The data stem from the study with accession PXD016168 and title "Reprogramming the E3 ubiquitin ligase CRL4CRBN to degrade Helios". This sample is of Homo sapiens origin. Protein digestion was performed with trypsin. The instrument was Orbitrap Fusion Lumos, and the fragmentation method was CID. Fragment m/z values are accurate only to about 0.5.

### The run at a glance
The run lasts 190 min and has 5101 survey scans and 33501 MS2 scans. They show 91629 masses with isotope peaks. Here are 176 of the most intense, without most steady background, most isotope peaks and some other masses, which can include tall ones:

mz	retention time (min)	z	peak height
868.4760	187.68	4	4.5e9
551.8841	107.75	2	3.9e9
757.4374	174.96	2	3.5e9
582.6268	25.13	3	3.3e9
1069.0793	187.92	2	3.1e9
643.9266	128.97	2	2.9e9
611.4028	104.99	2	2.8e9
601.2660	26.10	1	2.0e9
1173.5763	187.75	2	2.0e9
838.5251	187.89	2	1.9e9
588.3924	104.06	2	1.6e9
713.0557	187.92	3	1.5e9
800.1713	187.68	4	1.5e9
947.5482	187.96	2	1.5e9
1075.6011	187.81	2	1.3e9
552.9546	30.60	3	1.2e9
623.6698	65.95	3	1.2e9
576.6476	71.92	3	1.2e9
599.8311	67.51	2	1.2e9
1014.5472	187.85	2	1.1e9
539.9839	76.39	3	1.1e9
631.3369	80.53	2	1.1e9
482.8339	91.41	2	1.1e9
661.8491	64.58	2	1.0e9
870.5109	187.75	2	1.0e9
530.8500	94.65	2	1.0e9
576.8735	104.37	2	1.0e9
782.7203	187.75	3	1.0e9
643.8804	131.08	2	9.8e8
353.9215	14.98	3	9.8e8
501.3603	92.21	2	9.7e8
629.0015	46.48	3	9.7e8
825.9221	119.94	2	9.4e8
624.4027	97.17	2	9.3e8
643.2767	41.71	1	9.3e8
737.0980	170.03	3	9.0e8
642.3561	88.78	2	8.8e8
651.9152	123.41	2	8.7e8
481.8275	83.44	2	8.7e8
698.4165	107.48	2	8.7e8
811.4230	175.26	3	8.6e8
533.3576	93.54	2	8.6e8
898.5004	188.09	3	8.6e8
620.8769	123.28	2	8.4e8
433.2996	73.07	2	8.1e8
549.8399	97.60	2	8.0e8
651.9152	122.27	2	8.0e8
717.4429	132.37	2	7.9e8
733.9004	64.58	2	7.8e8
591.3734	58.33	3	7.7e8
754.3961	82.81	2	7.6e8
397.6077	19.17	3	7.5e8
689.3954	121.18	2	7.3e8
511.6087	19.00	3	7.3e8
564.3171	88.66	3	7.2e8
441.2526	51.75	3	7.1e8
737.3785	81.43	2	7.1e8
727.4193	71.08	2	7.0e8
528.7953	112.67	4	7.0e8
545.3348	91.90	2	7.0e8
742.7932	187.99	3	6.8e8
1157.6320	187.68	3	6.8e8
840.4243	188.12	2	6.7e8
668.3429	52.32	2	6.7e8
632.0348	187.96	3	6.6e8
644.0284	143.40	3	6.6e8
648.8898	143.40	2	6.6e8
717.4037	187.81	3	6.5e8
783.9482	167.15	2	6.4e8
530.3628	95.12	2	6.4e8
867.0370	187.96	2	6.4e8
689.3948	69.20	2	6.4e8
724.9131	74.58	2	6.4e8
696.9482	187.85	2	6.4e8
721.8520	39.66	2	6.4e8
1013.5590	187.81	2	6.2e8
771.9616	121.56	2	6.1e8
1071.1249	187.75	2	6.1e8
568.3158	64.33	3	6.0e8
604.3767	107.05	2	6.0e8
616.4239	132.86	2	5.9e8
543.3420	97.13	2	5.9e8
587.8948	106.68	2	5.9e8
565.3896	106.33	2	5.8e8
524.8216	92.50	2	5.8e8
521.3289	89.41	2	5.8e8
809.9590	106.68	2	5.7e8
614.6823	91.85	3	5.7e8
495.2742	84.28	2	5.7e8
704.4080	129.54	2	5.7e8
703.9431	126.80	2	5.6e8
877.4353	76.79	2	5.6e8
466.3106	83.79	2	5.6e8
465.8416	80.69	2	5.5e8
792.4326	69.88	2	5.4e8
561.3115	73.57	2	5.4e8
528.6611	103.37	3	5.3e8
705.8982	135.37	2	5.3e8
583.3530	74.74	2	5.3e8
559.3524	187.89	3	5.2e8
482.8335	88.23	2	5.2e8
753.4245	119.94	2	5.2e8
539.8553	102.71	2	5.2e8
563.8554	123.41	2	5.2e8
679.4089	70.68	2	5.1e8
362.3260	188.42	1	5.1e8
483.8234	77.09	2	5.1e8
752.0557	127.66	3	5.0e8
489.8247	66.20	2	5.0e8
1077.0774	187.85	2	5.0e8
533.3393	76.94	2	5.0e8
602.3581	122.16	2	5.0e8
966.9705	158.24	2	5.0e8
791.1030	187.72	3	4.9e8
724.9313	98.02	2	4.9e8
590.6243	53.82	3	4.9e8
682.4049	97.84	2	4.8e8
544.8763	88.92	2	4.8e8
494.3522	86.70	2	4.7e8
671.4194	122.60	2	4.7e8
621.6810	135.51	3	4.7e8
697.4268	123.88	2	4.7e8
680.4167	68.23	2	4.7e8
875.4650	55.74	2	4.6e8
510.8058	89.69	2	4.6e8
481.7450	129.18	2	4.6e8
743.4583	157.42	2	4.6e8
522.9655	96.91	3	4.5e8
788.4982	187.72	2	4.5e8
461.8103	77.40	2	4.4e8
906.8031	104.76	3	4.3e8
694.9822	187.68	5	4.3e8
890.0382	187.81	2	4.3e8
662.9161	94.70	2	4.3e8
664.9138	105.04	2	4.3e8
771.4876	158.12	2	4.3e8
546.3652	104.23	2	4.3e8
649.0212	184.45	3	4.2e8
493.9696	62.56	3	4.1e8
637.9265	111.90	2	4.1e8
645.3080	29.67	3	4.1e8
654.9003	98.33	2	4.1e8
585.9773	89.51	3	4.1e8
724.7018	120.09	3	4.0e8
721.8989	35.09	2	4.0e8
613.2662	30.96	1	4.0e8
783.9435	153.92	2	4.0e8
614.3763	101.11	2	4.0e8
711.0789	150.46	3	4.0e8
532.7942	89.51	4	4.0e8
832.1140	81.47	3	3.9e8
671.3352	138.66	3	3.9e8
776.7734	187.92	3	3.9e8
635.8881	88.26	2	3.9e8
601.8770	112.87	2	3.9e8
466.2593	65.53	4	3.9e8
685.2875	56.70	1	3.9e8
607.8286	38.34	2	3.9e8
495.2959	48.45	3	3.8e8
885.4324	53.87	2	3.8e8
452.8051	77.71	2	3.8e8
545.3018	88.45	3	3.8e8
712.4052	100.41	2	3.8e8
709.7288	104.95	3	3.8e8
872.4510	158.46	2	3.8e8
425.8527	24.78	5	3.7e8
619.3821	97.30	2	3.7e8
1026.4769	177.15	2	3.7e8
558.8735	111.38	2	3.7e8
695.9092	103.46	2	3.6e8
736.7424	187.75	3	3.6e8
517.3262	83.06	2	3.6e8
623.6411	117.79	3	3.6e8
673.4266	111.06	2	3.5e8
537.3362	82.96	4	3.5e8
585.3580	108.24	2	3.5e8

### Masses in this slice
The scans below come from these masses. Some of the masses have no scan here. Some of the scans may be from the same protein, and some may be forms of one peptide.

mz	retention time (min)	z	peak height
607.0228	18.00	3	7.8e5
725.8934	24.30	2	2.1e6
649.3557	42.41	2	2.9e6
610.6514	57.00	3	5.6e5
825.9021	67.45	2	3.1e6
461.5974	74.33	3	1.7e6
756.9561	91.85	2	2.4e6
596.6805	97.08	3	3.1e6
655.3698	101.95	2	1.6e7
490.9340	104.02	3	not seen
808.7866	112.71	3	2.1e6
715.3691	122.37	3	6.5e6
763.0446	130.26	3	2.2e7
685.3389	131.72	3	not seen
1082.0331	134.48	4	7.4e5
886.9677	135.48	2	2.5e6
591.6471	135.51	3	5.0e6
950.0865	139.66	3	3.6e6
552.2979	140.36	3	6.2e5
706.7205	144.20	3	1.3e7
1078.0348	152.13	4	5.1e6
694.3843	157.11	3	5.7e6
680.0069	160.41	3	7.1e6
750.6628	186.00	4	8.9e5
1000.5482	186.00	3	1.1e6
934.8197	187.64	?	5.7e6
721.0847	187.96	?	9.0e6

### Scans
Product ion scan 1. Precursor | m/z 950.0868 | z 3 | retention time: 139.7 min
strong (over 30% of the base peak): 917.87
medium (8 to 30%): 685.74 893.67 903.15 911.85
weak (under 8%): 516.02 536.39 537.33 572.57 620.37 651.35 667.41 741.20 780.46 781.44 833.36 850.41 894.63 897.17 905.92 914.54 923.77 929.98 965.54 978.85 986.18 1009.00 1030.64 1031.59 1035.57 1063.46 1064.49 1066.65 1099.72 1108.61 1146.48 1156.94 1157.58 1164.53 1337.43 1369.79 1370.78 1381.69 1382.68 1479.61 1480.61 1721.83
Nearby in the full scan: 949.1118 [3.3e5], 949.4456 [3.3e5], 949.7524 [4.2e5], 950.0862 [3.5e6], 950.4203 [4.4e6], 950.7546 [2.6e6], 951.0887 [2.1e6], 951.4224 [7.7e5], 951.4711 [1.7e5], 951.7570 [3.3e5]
Best hit: [TMT6plex]-GYTS[Phospho]DDDTWEPEIHLEDC[Carbamidomethyl]K[TMT6plex], likely, 75% / [TMT6plex]-GYT[Phospho]SDDDTWEPEIHLEDC[Carbamidomethyl]K[TMT6plex], unlikely, 25%
From: M-phase phosphoprotein 8 (MPHOSPH8, Q99549)
Fragment annotation, assuming the first:
mz,ion
516.02,y6++
536.39,y2
537.33,y2 M+1
572.57,y7++
620.37,b4-H3PO4
651.35,y3
685.74,y9++
780.46,y4
781.44,y4 M+1
833.36,b5
850.41,b6-H3PO4
893.67,y12++ or y5
917.87,precursor-H3PO4+++
965.54,b7-H3PO4
986.18,b15-H3PO4++
1030.64,y6
1031.59,y6 M+1
1063.46,b7
1064.49,b7 M+1
1164.53,b8
1369.79,y9
1381.69,b10-H3PO4
1382.68,b10-H3PO4 M+1
1479.61,b10
1480.61,b10 M+1

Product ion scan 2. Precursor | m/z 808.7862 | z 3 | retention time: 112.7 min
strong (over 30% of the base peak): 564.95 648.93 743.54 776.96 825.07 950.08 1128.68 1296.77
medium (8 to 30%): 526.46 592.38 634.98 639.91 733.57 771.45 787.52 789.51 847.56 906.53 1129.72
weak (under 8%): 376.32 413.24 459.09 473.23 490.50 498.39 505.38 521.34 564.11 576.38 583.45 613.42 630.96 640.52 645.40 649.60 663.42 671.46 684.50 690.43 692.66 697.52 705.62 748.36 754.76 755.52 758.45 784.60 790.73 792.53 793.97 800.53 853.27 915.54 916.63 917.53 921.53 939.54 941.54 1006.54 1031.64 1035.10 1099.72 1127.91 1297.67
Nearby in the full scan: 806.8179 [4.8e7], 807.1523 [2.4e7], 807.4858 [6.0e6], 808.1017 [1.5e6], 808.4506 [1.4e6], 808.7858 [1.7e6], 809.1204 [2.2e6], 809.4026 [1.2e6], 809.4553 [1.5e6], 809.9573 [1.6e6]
Best hit: LLEGLSYYK[TMT6plex]PPSPSSAEK[TMT6plex], confident, 99%
From: Nucleoporin NUP188 (NUP188, Q5SRE5)
Fragment annotation:
mz,ion
376.32,y1
413.24,b4
498.39,a5
505.38,y2
526.46,b5
564.95,y9++
576.38,y3
613.42,b6
639.91,b9-H2O++
645.40,y4-H2O
648.93,b9++
663.42,y4
697.52,b10++
733.57,y16+++ or y5-NH3
743.54,y10++
758.45,b7-H2O
771.45,y17+++
789.51,b12++
825.07,y11++
847.56,y6
906.53,y12++
921.53,b8-H2O
939.54,b8
950.08,y13++
1006.54,y14++
1031.64,y8
1035.10,y15++
1099.72,y16++
1128.68,y9
1129.72,y9 M+1
1296.77,b9
1297.67,b9 M+1

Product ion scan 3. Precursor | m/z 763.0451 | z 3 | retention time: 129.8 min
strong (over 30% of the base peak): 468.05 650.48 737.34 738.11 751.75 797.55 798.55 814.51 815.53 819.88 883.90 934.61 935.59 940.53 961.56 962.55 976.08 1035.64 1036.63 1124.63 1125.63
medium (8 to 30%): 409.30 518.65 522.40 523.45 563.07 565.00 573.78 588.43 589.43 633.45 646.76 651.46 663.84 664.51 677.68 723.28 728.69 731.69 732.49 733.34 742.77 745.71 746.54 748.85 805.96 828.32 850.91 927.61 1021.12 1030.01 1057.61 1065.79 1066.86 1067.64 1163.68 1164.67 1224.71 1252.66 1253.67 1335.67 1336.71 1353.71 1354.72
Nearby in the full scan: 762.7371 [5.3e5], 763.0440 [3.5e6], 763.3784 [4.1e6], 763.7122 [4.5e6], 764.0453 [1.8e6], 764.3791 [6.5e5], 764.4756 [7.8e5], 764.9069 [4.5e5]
Best hit: [TMT6plex]-PC[Carbamidomethyl]TPEFYQTHFQLAYR, confident, 99%
From: Caspase-2 (CASP2, P42575)
Fragment annotation:
mz,ion
409.30,y3
468.05,y7++
518.65,y8++
522.40,y4
523.45,y4 M+1
588.43,b3
589.43,b3 M+1
633.45,y5-NH3
650.48,y5
651.46,y5 M+1
663.84,y10++
677.68,b9++
737.34,y11++
797.55,y6
798.55,y6 M+1
814.51,b5
815.53,b5 M+1
819.88,b11++
883.90,b12++
934.61,y7
935.59,y7 M+1
961.56,b6
962.55,b6 M+1
1035.64,y8
1124.63,b7
1163.68,y9
1252.66,b8
1353.71,b9

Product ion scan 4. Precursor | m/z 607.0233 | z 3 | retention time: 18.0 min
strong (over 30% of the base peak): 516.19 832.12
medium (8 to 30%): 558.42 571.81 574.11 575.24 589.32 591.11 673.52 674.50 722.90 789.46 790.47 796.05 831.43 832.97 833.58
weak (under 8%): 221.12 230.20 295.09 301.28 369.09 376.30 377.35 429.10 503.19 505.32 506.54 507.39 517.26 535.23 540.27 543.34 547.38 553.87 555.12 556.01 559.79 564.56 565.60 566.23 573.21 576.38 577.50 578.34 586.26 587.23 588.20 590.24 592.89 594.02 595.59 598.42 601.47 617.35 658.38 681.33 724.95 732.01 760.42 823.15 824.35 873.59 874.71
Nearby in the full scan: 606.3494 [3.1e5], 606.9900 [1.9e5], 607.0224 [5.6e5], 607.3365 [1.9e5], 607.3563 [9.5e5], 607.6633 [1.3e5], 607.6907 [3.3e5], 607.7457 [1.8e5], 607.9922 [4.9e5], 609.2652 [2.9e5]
Best hit: [TMT6plex]-AASQSDK[TMT6plex]PAEK[TMT6plex], confident, 99%
From: Ena/VASP-like protein (EVL, Q9UI08)
Fragment annotation:
mz,ion
301.28,b1
376.30,y1
377.35,y1 M+1
505.32,y2
516.19,y5++
558.42,y3-H2O
574.11,b7++
673.52,y4
722.90,b10++
789.46,b6

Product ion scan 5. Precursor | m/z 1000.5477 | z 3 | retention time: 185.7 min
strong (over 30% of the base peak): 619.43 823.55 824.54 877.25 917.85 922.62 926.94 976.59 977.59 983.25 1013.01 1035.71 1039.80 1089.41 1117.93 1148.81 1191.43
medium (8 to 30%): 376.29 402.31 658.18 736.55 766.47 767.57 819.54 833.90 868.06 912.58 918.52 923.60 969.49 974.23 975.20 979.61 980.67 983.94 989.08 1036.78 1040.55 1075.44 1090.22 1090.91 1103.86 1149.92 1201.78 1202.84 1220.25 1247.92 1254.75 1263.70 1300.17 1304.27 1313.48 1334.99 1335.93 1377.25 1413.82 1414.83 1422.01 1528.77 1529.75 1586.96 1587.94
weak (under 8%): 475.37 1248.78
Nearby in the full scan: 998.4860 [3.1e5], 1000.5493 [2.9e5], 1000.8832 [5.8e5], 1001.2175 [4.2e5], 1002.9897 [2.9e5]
Best hit: [TMT6plex]-ATPTTC[Carbamidomethyl]DPQLVDHSVLLVGFGSVK[TMT6plex], confident, 99%
From: Cathepsin W (CTSW, P56202)
Fragment annotation:
mz,ion
376.29,y1
402.31,b2
475.37,y2
619.43,y4
736.55,y12++
766.47,y5
767.57,y5 M+1
823.55,y6
824.54,y6 M+1
868.06,b14-H2O++
877.25,b14++
922.62,y7
923.60,y7 M+1
926.94,b15++
974.23,b16-H2O++
976.59,b7
977.59,b7 M+1
983.25,b16++
1013.01,y17++
1035.71,y8
1036.78,y8 M+1
1039.80,b17++
1089.41,b18++
1117.93,b19++
1148.81,y9
1149.92,y9 M+1
1191.43,b20++
1201.78,b9
1247.92,y10
1248.78,y10 M+1
1300.17,y22++
1334.99,y11
1335.93,y11 M+1
1413.82,b11
1528.77,b12
1529.75,b12 M+1
1586.96,y13
1587.94,y13 M+1

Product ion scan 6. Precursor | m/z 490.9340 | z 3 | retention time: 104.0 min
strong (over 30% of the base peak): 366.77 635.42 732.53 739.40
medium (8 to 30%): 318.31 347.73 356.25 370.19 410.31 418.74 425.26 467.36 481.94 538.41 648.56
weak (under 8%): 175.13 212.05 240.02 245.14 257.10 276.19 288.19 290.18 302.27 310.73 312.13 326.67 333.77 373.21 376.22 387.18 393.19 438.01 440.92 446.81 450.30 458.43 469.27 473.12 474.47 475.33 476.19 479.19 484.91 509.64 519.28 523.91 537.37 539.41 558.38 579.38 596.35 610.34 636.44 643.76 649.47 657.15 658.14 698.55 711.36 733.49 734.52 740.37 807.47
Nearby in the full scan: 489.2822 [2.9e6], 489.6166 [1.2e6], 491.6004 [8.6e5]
Best hit: [TMT6plex]-YWC[Carbamidomethyl]PPLLHR, confident, 99%
From: Nucleoporin NUP188 (NUP188, Q5SRE5)
Fragment annotation:
mz,ion
175.13,y1
312.13,y2
318.31,y5++
366.77,y6++
370.19,b3++
393.19,b1
418.74,b4++
425.26,y3
446.81,y7++
467.36,b5++
538.41,y4
539.41,y4 M+1
579.38,b2
635.42,y5
636.44,y5 M+1
711.36,a3
732.53,y6
733.49,y6 M+1
739.40,b3
740.37,b3 M+1

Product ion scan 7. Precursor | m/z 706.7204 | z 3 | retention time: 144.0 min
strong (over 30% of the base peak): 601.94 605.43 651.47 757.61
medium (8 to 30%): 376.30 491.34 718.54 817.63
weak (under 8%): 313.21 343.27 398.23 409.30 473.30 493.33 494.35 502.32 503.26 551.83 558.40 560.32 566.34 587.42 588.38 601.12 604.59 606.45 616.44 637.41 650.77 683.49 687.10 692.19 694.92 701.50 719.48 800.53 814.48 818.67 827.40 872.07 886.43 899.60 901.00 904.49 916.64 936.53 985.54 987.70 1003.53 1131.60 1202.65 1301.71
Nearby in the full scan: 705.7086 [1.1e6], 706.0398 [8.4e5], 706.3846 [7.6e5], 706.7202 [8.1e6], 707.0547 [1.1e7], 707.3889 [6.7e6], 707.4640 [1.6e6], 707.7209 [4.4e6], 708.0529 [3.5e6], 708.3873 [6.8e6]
Best hit: [TMT6plex]-LC[Carbamidomethyl]GPC[Carbamidomethyl]SVQAVVLNDK[TMT6plex], confident, 99%
From: M-phase phosphoprotein 8 (MPHOSPH8, Q99549)
Fragment annotation:
mz,ion
376.30,y1
491.34,y2
493.33,b7-H2O++
502.32,b7++
566.34,b8++
587.42,y3-H2O
588.38,y3-NH3
601.94,b9++
605.43,y3
606.45,y3 M+1
651.47,y10++ or b10++
718.54,y4
719.48,y4 M+1
757.61,b12++
800.53,y5-NH3
817.63,y5
818.67,y5 M+1
872.07,b14++
904.49,b6
916.64,y6
987.70,y7
1003.53,b7
1131.60,b8
1202.65,b9
1301.71,b10

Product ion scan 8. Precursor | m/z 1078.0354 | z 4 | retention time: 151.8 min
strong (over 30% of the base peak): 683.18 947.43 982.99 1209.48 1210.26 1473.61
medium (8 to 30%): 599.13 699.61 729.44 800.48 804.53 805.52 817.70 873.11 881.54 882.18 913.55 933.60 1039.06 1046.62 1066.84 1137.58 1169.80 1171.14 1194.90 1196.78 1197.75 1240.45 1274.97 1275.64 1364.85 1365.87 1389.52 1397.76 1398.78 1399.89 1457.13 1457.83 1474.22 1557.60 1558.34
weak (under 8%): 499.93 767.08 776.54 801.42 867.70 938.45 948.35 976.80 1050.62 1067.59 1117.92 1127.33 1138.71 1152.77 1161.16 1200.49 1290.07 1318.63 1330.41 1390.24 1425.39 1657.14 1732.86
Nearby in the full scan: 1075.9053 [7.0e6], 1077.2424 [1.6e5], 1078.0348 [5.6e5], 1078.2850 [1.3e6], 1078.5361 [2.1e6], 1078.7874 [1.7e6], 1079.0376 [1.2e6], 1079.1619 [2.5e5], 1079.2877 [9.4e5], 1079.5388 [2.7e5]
Best hit: [TMT6plex]-RPSYAPPPTPAPATQMPSTPGFVGYNPYSHLAYNNYR, confident, 99%
From: SWI/SNF-related matrix-associated actin-dependent regulator of chromatin subfamily E member 1 (SMARCE1, Q969G3)
Fragment annotation:
mz,ion
499.93,b7++
599.13,b9++
683.18,b11++
699.61,y11++
729.44,y5
767.08,b13++
776.54,a5
800.48,y6
801.42,y6 M+1
804.53,b5
805.52,b5 M+1
817.70,b14++
881.54,b15++
913.55,y7
947.43,b16++
1039.06,b18++
1050.62,y8
1066.84,y18++
1137.58,y9
1138.71,y9 M+1
1196.78,b9
1197.75,b9 M+1
1209.48,y21++
1240.45,b22++
1274.97,y22++
1290.07,b23++
1364.85,b11
1365.87,b11 M+1
1389.52,y24++
1397.76,y11
1398.78,y11 M+1
1457.13,b26++
1473.61,y26++
1557.60,y28++

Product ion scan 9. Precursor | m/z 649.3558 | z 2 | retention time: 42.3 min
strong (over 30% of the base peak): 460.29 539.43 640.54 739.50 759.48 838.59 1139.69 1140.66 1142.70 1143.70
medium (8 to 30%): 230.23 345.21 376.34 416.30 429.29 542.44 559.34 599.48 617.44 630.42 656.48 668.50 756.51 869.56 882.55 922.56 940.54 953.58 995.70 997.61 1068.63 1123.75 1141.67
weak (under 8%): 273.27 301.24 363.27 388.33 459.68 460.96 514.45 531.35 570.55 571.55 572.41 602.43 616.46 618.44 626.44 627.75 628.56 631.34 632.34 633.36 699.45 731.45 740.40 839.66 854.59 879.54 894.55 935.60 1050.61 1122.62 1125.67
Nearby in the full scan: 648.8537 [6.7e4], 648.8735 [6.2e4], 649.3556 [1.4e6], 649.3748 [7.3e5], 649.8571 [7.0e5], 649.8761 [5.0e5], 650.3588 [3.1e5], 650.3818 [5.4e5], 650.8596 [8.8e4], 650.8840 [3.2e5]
Best hit: [TMT6plex]-DDVAEYK[TMT6plex], confident, 99%
From: Bystin (BYSL, Q13895)
Fragment annotation:
mz,ion
345.21,b1
376.34,y1
460.29,b2
531.35,a3
539.43,y2
559.34,b3
602.43,a4
630.42,b4
631.34,b4 M+1
640.54,precursor-H2O++
668.50,y3
731.45,a5
739.50,y4
740.40,y4 M+1
759.48,b5
838.59,y5
839.66,y5 M+1
894.55,a6
922.56,b6
935.60,y6-H2O
953.58,y6

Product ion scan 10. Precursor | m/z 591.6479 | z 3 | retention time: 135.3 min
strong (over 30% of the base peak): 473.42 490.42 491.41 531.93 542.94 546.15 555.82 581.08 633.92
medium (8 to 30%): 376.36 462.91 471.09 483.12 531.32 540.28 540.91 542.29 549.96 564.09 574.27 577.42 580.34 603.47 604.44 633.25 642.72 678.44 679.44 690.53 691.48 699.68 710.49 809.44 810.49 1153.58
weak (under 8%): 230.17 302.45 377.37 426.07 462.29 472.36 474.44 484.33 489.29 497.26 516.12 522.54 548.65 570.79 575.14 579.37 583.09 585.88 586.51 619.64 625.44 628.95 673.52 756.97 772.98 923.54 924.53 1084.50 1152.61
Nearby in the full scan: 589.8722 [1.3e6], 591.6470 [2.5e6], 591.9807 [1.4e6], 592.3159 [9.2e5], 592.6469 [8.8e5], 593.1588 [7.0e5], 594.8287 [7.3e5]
Best hit: [TMT6plex]-AMFVMNC[Carbamidomethyl]SINK[TMT6plex], confident, 99%
From: E2F-associated phosphoprotein (EAPP, Q56P03)
Fragment annotation:
mz,ion
302.45,y3++
376.36,y1
377.37,y1 M+1
426.07,y5++
462.29,b6++
472.36,y2-H2O
483.12,y6++
490.42,y2
491.41,y2 M+1
542.29,b7++
579.37,b3
603.47,y3
642.72,b9++
673.52,y4-NH3
678.44,b4
690.53,y4
699.68,b10++
809.44,b5
923.54,b6
1152.61,b8-H2O
1153.58,b8-NH3

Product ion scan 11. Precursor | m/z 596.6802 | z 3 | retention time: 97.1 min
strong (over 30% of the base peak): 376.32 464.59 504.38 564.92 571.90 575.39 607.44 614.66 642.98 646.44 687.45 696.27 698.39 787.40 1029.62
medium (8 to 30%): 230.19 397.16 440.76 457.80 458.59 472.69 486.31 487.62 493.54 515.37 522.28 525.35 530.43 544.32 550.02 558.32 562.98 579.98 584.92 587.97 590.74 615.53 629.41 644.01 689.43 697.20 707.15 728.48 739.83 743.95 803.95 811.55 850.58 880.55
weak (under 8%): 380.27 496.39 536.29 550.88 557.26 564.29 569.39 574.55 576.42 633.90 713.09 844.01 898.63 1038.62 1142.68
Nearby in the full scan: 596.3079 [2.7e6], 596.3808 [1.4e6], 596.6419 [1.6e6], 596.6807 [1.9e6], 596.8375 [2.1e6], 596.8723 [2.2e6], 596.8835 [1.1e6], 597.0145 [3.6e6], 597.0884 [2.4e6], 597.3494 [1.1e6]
Best hit: [TMT6plex]-NTVALDADIAAQK[TMT6plex], confident, 99%
From: Very low-density lipoprotein receptor (VLDLR, P98155)
Fragment annotation:
mz,ion
376.32,y1
380.27,y5++
457.80,b7++
486.31,y2-H2O
504.38,y2
515.37,b8++
544.32,b3
562.98,b9-H2O++
571.90,b9++
575.39,y3
576.42,y3 M+1
590.74,precursor-H2O+++
607.44,b10++
629.41,y4-NH3
633.90,b11-H2O++
642.98,b11++
646.44,y4
707.15,b12++
728.48,b5
1029.62,b8
1142.68,b9

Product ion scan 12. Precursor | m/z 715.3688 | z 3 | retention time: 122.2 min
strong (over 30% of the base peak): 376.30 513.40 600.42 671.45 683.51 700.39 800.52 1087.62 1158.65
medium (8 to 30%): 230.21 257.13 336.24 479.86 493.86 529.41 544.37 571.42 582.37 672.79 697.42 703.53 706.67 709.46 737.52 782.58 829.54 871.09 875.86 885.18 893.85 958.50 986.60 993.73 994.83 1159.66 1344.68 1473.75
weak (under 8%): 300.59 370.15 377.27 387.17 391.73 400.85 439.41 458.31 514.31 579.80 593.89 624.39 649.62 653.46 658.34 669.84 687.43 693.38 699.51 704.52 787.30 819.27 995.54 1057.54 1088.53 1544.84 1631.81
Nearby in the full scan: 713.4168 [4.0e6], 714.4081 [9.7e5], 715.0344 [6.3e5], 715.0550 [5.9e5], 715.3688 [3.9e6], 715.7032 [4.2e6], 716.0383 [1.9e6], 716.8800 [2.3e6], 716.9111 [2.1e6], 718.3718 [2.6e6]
Best hit: [TMT6plex]-DLLEEEEAWEASHK[TMT6plex], confident, 99%
From: E3 ubiquitin-protein ligase RAD18 (RAD18, Q9NS91)
Fragment annotation:
mz,ion
257.13,y2++
336.24,y4++
376.30,y1
377.27,y1 M+1
400.85,y5++
439.41,y9+++
458.31,b2
479.86,b6++
493.86,y6++
513.40,y2
514.31,y2 M+1
529.41,y7++
544.37,b7++
571.42,b3
579.80,b8++
582.37,y3-H2O
593.89,y8++
600.42,y3
653.46,y4-H2O
658.34,y9++
671.45,y4
672.79,b9++
700.39,b4
709.46,precursor-H2O+++
737.52,b10++
782.58,y5-H2O
787.30,y11++
800.52,y5
829.54,b5
885.18,b13++
958.50,b6
986.60,y6
1057.54,y7
1087.62,b7
1088.53,b7 M+1
1158.65,b8
1159.66,b8 M+1
1344.68,b9
1473.75,b10
1544.84,b11
1631.81,b12

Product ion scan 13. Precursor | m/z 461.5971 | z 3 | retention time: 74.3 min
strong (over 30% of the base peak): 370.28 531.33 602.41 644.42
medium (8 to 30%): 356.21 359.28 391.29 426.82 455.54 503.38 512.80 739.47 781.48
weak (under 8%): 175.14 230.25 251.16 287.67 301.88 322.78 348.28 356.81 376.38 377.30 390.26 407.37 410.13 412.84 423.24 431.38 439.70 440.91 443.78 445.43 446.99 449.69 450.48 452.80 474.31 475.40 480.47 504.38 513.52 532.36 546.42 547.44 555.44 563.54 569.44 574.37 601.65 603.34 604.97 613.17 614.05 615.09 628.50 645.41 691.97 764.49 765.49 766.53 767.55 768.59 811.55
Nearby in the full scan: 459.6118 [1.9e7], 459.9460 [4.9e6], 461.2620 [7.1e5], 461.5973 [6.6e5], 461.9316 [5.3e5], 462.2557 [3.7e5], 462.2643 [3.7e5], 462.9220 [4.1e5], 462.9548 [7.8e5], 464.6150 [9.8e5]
Best hit: [TMT6plex]-C[Carbamidomethyl]LVHLGDIAR, confident, 99%
From: Nonsense-mediated mRNA decay factor SMG7 (SMG7, Q92540)
Fragment annotation:
mz,ion
175.14,y1
359.28,y3
370.28,b4++
390.26,b1
391.29,y7++
426.82,b5++
440.91,y8++
455.54,b6++
474.31,y4
503.38,b2
504.38,b2 M+1
512.80,b7++
531.33,y5
532.36,y5 M+1
569.44,b8++
602.41,b3
603.34,b3 M+1
604.97,b9++
644.42,y6
645.41,y6 M+1
739.47,b4
781.48,y7

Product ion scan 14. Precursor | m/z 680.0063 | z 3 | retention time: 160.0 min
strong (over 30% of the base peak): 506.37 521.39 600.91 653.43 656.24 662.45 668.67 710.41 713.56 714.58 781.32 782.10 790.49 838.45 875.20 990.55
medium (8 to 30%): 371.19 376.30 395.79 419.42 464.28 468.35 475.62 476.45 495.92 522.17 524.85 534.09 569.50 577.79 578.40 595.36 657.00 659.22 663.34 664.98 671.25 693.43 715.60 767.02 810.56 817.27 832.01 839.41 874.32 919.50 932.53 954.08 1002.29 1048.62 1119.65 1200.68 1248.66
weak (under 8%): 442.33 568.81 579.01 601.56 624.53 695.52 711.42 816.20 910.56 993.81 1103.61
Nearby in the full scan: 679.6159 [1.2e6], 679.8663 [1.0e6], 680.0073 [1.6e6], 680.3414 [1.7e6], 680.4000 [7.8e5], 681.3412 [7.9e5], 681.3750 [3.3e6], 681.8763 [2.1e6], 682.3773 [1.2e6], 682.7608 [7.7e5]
Best hit: [TMT6plex]-SFMDQPLAEHFSPFR, confident, 99%
From: S-phase kinase-associated protein 2 (SKP2, Q13309)
Fragment annotation:
mz,ion
395.79,y6++
419.42,y3
464.28,b2
495.92,y8++
506.37,y4
524.85,b7++
595.36,b3
600.91,y10++
653.43,y5
664.98,y11++
693.43,b10++
710.41,b4
711.42,b4 M+1
767.02,b11++
790.49,y6
810.56,b12++
838.45,b5
839.41,b5 M+1
919.50,y7
932.53,b14++
990.55,y8
1048.62,b7
1103.61,y9
1119.65,b8
1200.68,y10
1248.66,b9

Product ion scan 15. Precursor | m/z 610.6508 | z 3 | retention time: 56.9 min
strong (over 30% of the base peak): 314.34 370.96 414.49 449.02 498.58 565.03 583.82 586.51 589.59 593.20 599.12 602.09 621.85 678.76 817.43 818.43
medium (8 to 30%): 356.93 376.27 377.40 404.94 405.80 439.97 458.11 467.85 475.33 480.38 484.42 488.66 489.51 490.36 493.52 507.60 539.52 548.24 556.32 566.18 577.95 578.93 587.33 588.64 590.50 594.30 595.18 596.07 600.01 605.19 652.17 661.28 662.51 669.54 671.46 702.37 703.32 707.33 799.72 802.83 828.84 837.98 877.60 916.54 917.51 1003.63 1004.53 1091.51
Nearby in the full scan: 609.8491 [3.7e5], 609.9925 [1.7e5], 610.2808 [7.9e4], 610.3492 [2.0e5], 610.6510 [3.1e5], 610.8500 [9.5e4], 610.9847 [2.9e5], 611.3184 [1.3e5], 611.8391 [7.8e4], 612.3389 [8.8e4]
Best hit: [TMT6plex]-LHM[Oxidation]LSSVDLNGQDR, confident, 99%
From: Very low-density lipoprotein receptor (VLDLR, P98155)
Fragment annotation:
mz,ion
314.34,b3++
370.96,b4++
414.49,b5++
475.33,y4
480.38,b2
507.60,b7++
565.03,b8++
602.09,y11++
669.54,b10-H2O++
678.76,b10++
702.37,y6
817.43,y7
916.54,y8
1003.63,y9

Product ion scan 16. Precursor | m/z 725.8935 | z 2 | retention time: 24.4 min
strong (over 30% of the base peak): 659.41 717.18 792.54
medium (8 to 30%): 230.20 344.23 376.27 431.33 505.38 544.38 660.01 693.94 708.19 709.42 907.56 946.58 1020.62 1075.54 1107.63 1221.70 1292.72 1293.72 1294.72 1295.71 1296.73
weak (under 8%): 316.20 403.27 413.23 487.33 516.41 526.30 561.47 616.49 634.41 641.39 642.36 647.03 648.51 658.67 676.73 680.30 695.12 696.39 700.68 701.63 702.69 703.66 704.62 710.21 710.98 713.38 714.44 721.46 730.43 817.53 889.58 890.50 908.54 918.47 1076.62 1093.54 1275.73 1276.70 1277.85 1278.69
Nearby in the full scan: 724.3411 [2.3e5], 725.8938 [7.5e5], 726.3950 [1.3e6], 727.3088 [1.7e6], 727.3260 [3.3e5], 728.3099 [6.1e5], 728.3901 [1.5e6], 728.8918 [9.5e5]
Best hit: [TMT6plex]-NSIDASEEK[TMT6plex], confident, 99%
From: Lymphoid-specific helicase (HELLS, Q9NRZ9)
Fragment annotation:
mz,ion
316.20,a1
344.23,b1
376.27,y1
403.27,a2
413.23,b2-H2O
431.33,b2
487.33,y2-H2O
505.38,y2
516.41,a3
526.30,b3-H2O
544.38,b3
616.49,y3-H2O
634.41,y3
641.39,b4-H2O
642.36,b4-NH3
659.41,b4
713.38,b5-NH3
717.18,precursor-H2O++
721.46,y4
730.43,b5
792.54,y5
817.53,b6
889.58,y6-H2O
890.50,y6-NH3
907.56,y6
908.54,y6 M+1
946.58,b7
1020.62,y7
1075.54,b8
1076.62,b8 M+1
1107.63,y8

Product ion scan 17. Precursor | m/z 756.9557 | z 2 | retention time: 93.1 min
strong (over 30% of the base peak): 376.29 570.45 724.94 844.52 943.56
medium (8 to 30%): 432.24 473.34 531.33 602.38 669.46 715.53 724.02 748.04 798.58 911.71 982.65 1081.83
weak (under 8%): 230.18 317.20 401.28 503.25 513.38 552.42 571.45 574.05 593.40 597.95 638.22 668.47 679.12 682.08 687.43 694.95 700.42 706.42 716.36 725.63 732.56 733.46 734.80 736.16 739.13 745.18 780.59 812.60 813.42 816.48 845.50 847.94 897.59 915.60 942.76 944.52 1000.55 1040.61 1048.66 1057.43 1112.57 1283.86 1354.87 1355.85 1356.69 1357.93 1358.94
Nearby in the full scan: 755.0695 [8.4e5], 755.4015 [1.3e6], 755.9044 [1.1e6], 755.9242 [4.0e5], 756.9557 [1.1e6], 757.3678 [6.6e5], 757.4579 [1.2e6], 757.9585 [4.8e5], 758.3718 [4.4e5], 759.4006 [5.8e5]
Best hit: [TMT6plex]-SDVALEVPPK[TMT6plex], confident, 99%
From: Lymphoid-specific helicase (HELLS, Q9NRZ9)
Fragment annotation:
mz,ion
317.20,b1
376.29,y1
432.24,b2
473.34,y2
503.25,a3
513.38,b3-H2O
531.33,b3
552.42,y3-H2O
570.45,y3
571.45,y3 M+1
602.38,b4
669.46,y4
687.43,a5
715.53,b5
716.36,b5 M+1
748.04,precursor-H2O++
780.59,y5-H2O
798.58,y5
816.48,a6
844.52,b6
845.50,b6 M+1
911.71,y6
915.60,a7
943.56,b7
944.52,b7 M+1
982.65,y7
1040.61,b8
1081.83,y8

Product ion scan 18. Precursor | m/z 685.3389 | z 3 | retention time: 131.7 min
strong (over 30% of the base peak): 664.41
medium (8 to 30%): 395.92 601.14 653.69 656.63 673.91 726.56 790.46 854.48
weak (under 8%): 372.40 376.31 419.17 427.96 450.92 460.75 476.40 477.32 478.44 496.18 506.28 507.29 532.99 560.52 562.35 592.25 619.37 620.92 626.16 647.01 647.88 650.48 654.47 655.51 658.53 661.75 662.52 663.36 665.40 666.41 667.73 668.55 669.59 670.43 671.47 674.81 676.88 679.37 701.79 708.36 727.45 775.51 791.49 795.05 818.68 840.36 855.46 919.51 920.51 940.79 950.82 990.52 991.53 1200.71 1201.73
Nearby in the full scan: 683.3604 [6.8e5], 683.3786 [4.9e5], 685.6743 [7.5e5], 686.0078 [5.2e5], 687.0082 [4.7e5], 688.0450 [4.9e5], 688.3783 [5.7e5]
Relative to scan 14, the neutral mass is about 16.00 Da heavier. Shared peaks include scan 14's y4, y5, y6, y6++, y7, y8, y10 and y10++. Moved by the same mass: scan 14's b4 to 726.56, b5 to 854.48.
Best hit: [TMT6plex]-SFM[Oxidation]DQPLAEHFSPFR, confident, 99%
From: S-phase kinase-associated protein 2 (SKP2, Q13309)
Fragment annotation:
mz,ion
395.92,y6++
419.17,y3
506.28,y4
507.29,y4 M+1
601.14,y10++
653.69,y5
664.41,y11++
708.36,b4-H2O
726.56,b4
727.45,b4 M+1
790.46,y6
791.49,y6 M+1
854.48,b5
855.46,b5 M+1
919.51,y7
990.52,y8
1200.71,y10

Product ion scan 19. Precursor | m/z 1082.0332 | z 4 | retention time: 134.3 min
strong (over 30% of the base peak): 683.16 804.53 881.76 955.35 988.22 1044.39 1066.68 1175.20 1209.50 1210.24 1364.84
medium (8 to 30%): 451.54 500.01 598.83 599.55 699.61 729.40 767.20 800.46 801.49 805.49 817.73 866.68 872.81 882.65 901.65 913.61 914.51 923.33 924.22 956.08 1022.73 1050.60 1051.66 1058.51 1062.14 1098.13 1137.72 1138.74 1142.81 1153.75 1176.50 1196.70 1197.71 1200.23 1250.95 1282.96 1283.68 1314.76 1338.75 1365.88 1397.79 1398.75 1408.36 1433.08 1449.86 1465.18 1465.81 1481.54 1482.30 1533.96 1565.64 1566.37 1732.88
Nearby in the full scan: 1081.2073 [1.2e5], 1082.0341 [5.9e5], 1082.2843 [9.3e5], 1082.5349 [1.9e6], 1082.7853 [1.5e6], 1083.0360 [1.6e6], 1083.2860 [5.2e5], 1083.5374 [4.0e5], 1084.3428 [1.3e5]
Against scan 8, this peptide measures about 15.99 Da heavier. Recurring here: that scan's y5, y6, y7, y8, y11, y11++, y18++ and y21++. Shifted by that mass, divided by the ion's charge: that scan's b16++ to 955.35, b26++ to 1465.18, y22++ to 1282.96, y26++ to 1481.54, y28++ to 1565.64.
Best hit: [TMT6plex]-RPSYAPPPTPAPATQM[Oxidation]PSTPGFVGYNPYSHLAYNNYR, confident, 99%
From: SWI/SNF-related matrix-associated actin-dependent regulator of chromatin subfamily E member 1 (SMARCE1, Q969G3)
Fragment annotation:
mz,ion
451.54,b6++
500.01,b7++
598.83,b9++
683.16,b11++
699.61,y11++
729.40,y5
767.20,b13++
800.46,y6
801.49,y6 M+1
804.53,b5
805.49,b5 M+1
817.73,b14++
866.68,y14++
881.76,b15++
901.65,b6
913.61,y7
914.51,y7 M+1
955.35,b16++
988.22,y26+++
1050.60,y8
1066.68,y18++
1196.70,b9
1197.71,b9 M+1
1209.50,y21++
1282.96,y22++
1283.68,y10-NH3
1364.84,b11
1365.88,b11 M+1
1397.79,y11
1398.75,y11 M+1
1433.08,y25++
1465.18,b26++
1481.54,y26++
1565.64,y28++

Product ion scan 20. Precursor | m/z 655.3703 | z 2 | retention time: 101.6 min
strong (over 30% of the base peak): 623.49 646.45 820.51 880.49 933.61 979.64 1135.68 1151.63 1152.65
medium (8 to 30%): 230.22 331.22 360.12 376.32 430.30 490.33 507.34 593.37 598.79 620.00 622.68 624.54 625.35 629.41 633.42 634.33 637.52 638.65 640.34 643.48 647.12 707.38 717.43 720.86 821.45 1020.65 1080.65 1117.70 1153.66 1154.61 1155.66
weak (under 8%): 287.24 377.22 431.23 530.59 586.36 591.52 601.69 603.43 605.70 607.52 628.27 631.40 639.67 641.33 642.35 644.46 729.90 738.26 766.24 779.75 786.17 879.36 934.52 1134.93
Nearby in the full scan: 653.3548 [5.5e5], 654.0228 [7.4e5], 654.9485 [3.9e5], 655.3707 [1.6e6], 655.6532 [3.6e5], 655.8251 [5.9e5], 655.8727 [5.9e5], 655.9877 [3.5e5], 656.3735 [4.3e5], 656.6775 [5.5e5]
Best hit: [TMT6plex]-TVYNLLSDR, confident, 99%
From: E3 ubiquitin-protein ligase RAD18 (RAD18, Q9NS91)
Fragment annotation:
mz,ion
331.22,b1
360.12,y3-NH3
377.22,y3
430.30,b2
431.23,b2 M+1
490.33,y4
586.36,y5-NH3
593.37,b3
603.43,y5
646.45,precursor-H2O++
707.38,b4
717.43,y6
820.51,b5
821.45,b5 M+1
880.49,y7
933.61,b6
934.52,b6 M+1
979.64,y8
1020.65,b7
1117.70,b8-H2O
1135.68,b8

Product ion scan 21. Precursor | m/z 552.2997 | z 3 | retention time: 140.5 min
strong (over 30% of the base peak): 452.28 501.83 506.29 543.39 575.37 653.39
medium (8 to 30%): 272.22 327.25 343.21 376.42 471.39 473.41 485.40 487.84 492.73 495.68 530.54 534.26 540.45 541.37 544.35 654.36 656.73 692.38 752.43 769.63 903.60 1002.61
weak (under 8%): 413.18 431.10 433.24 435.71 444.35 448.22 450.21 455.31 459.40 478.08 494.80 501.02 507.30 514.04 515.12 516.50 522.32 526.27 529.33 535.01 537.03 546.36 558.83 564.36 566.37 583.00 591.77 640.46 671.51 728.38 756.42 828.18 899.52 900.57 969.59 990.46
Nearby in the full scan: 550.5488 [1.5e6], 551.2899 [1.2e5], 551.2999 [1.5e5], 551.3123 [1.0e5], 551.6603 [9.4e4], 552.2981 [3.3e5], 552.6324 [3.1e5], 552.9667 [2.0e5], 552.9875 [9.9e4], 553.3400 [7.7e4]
Best hit: [TMT6plex]-LQPPSFDPSGQPR, unlikely, 30%
From: Homeobox protein cut-like 2 (CUX2, O14529), if the peptide is right
Fragment annotation:
mz,ion
272.22,y2
343.21,b1
452.28,y8++
471.39,b2
495.68,y9++
540.45,a3
656.73,y12++
692.38,b11++
752.43,b5
756.42,y7
899.52,b6
903.60,y8
990.46,y9

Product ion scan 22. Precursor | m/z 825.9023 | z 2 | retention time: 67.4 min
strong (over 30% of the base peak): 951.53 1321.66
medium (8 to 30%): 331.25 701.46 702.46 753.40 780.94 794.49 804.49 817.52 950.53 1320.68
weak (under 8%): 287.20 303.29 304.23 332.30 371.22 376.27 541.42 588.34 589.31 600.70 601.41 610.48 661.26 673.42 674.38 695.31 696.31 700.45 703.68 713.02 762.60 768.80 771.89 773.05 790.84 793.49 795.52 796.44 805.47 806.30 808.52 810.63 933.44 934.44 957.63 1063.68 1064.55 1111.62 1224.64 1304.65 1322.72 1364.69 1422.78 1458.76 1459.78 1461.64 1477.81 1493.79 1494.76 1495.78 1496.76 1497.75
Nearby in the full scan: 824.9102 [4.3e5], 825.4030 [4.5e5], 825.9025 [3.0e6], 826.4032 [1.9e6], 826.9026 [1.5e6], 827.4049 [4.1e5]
Best hit: [TMT6plex]-TPC[Carbamidomethyl]LPGTC[Carbamidomethyl]SC[Carbamidomethyl]LR, probable, 90%
From: Histone-lysine N-methyltransferase SETMAR (SETMAR, Q53H47)
Fragment annotation:
mz,ion
303.29,a1
331.25,b1
588.34,b3
673.42,a4
695.31,y5
701.46,b4
933.44,y8-NH3
950.53,y8
1063.68,y9
1320.68,y11
1458.76,b11-H2O
1459.78,b11-H2O M+1

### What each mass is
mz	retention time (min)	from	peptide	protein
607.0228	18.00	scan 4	[TMT6plex]-AASQSDK[TMT6plex]PAEK[TMT6plex]	EVL
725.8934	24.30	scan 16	[TMT6plex]-NSIDASEEK[TMT6plex]	HELLS
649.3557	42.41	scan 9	[TMT6plex]-DDVAEYK[TMT6plex]	BYSL
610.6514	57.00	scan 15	[TMT6plex]-LHM[Oxidation]LSSVDLNGQDR	VLDLR
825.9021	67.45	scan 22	[TMT6plex]-TPC[Carbamidomethyl]LPGTC[Carbamidomethyl]SC[Carbamidomethyl]LR	SETMAR
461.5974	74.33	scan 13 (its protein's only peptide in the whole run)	[TMT6plex]-C[Carbamidomethyl]LVHLGDIAR	SMG7 (rests on one peptide)
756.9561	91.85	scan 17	[TMT6plex]-SDVALEVPPK[TMT6plex]	HELLS
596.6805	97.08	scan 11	[TMT6plex]-NTVALDADIAAQK[TMT6plex]	VLDLR
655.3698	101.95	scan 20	[TMT6plex]-TVYNLLSDR	RAD18
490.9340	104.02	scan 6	[TMT6plex]-YWC[Carbamidomethyl]PPLLHR	NUP188
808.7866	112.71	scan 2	LLEGLSYYK[TMT6plex]PPSPSSAEK[TMT6plex]	NUP188
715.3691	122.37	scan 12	[TMT6plex]-DLLEEEEAWEASHK[TMT6plex]	RAD18
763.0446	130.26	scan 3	[TMT6plex]-PC[Carbamidomethyl]TPEFYQTHFQLAYR	CASP2
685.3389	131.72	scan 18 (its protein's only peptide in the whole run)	[TMT6plex]-SFM[Oxidation]DQPLAEHFSPFR	SKP2 (rests on one peptide)
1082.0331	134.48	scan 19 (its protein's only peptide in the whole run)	[TMT6plex]-RPSYAPPPTPAPATQM[Oxidation]PSTPGFVGYNPYSHLAYNNYR	SMARCE1 (rests on one peptide)
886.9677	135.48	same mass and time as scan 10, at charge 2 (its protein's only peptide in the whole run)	[TMT6plex]-AMFVMNC[Carbamidomethyl]SINK[TMT6plex]	EAPP (rests on one peptide)
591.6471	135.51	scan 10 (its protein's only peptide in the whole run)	[TMT6plex]-AMFVMNC[Carbamidomethyl]SINK[TMT6plex]	EAPP (rests on one peptide)
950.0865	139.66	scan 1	[TMT6plex]-GYTS[Phospho]DDDTWEPEIHLEDC[Carbamidomethyl]K[TMT6plex] (site uncertain)	MPHOSPH8
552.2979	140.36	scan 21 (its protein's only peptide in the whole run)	[TMT6plex]-LQPPSFDPSGQPR (only a guess)	CUX2, if the peptide is right (rests on one peptide)
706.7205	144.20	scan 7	[TMT6plex]-LC[Carbamidomethyl]GPC[Carbamidomethyl]SVQAVVLNDK[TMT6plex]	MPHOSPH8
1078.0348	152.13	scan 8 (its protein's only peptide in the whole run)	[TMT6plex]-RPSYAPPPTPAPATQMPSTPGFVGYNPYSHLAYNNYR	SMARCE1 (rests on one peptide)
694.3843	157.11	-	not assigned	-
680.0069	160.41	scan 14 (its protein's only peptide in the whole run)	[TMT6plex]-SFMDQPLAEHFSPFR	SKP2 (rests on one peptide)
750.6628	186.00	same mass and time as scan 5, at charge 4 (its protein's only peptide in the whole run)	[TMT6plex]-ATPTTC[Carbamidomethyl]DPQLVDHSVLLVGFGSVK[TMT6plex]	CTSW (rests on one peptide)
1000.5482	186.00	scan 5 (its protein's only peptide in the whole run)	[TMT6plex]-ATPTTC[Carbamidomethyl]DPQLVDHSVLLVGFGSVK[TMT6plex]	CTSW (rests on one peptide)
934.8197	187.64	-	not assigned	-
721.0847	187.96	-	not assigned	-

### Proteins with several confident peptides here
- Scans 1 and 7: 2 peptides of M-phase phosphoprotein 8 (MPHOSPH8, Q99549). These scans cover residues 82-100 and 798-812 of its 860 residues.
- Scans 2 and 6: 2 peptides of Nucleoporin NUP188 (NUP188, Q5SRE5). These scans cover residues 43-60 and 974-982 of its 1749 residues.
- Scans 11 and 15: 2 peptides of Very low-density lipoprotein receptor (VLDLR, P98155). These scans cover residues 470-482 and 621-634 of its 873 residues.
- Scans 12 and 20: 2 peptides of E3 ubiquitin-protein ligase RAD18 (RAD18, Q9NS91). These scans cover residues 246-254 and 449-462 of its 495 residues.
- Scans 16 and 17: 2 peptides of Lymphoid-specific helicase (HELLS, Q9NRZ9). These scans cover residues 114-122 and 454-463 of its 838 residues.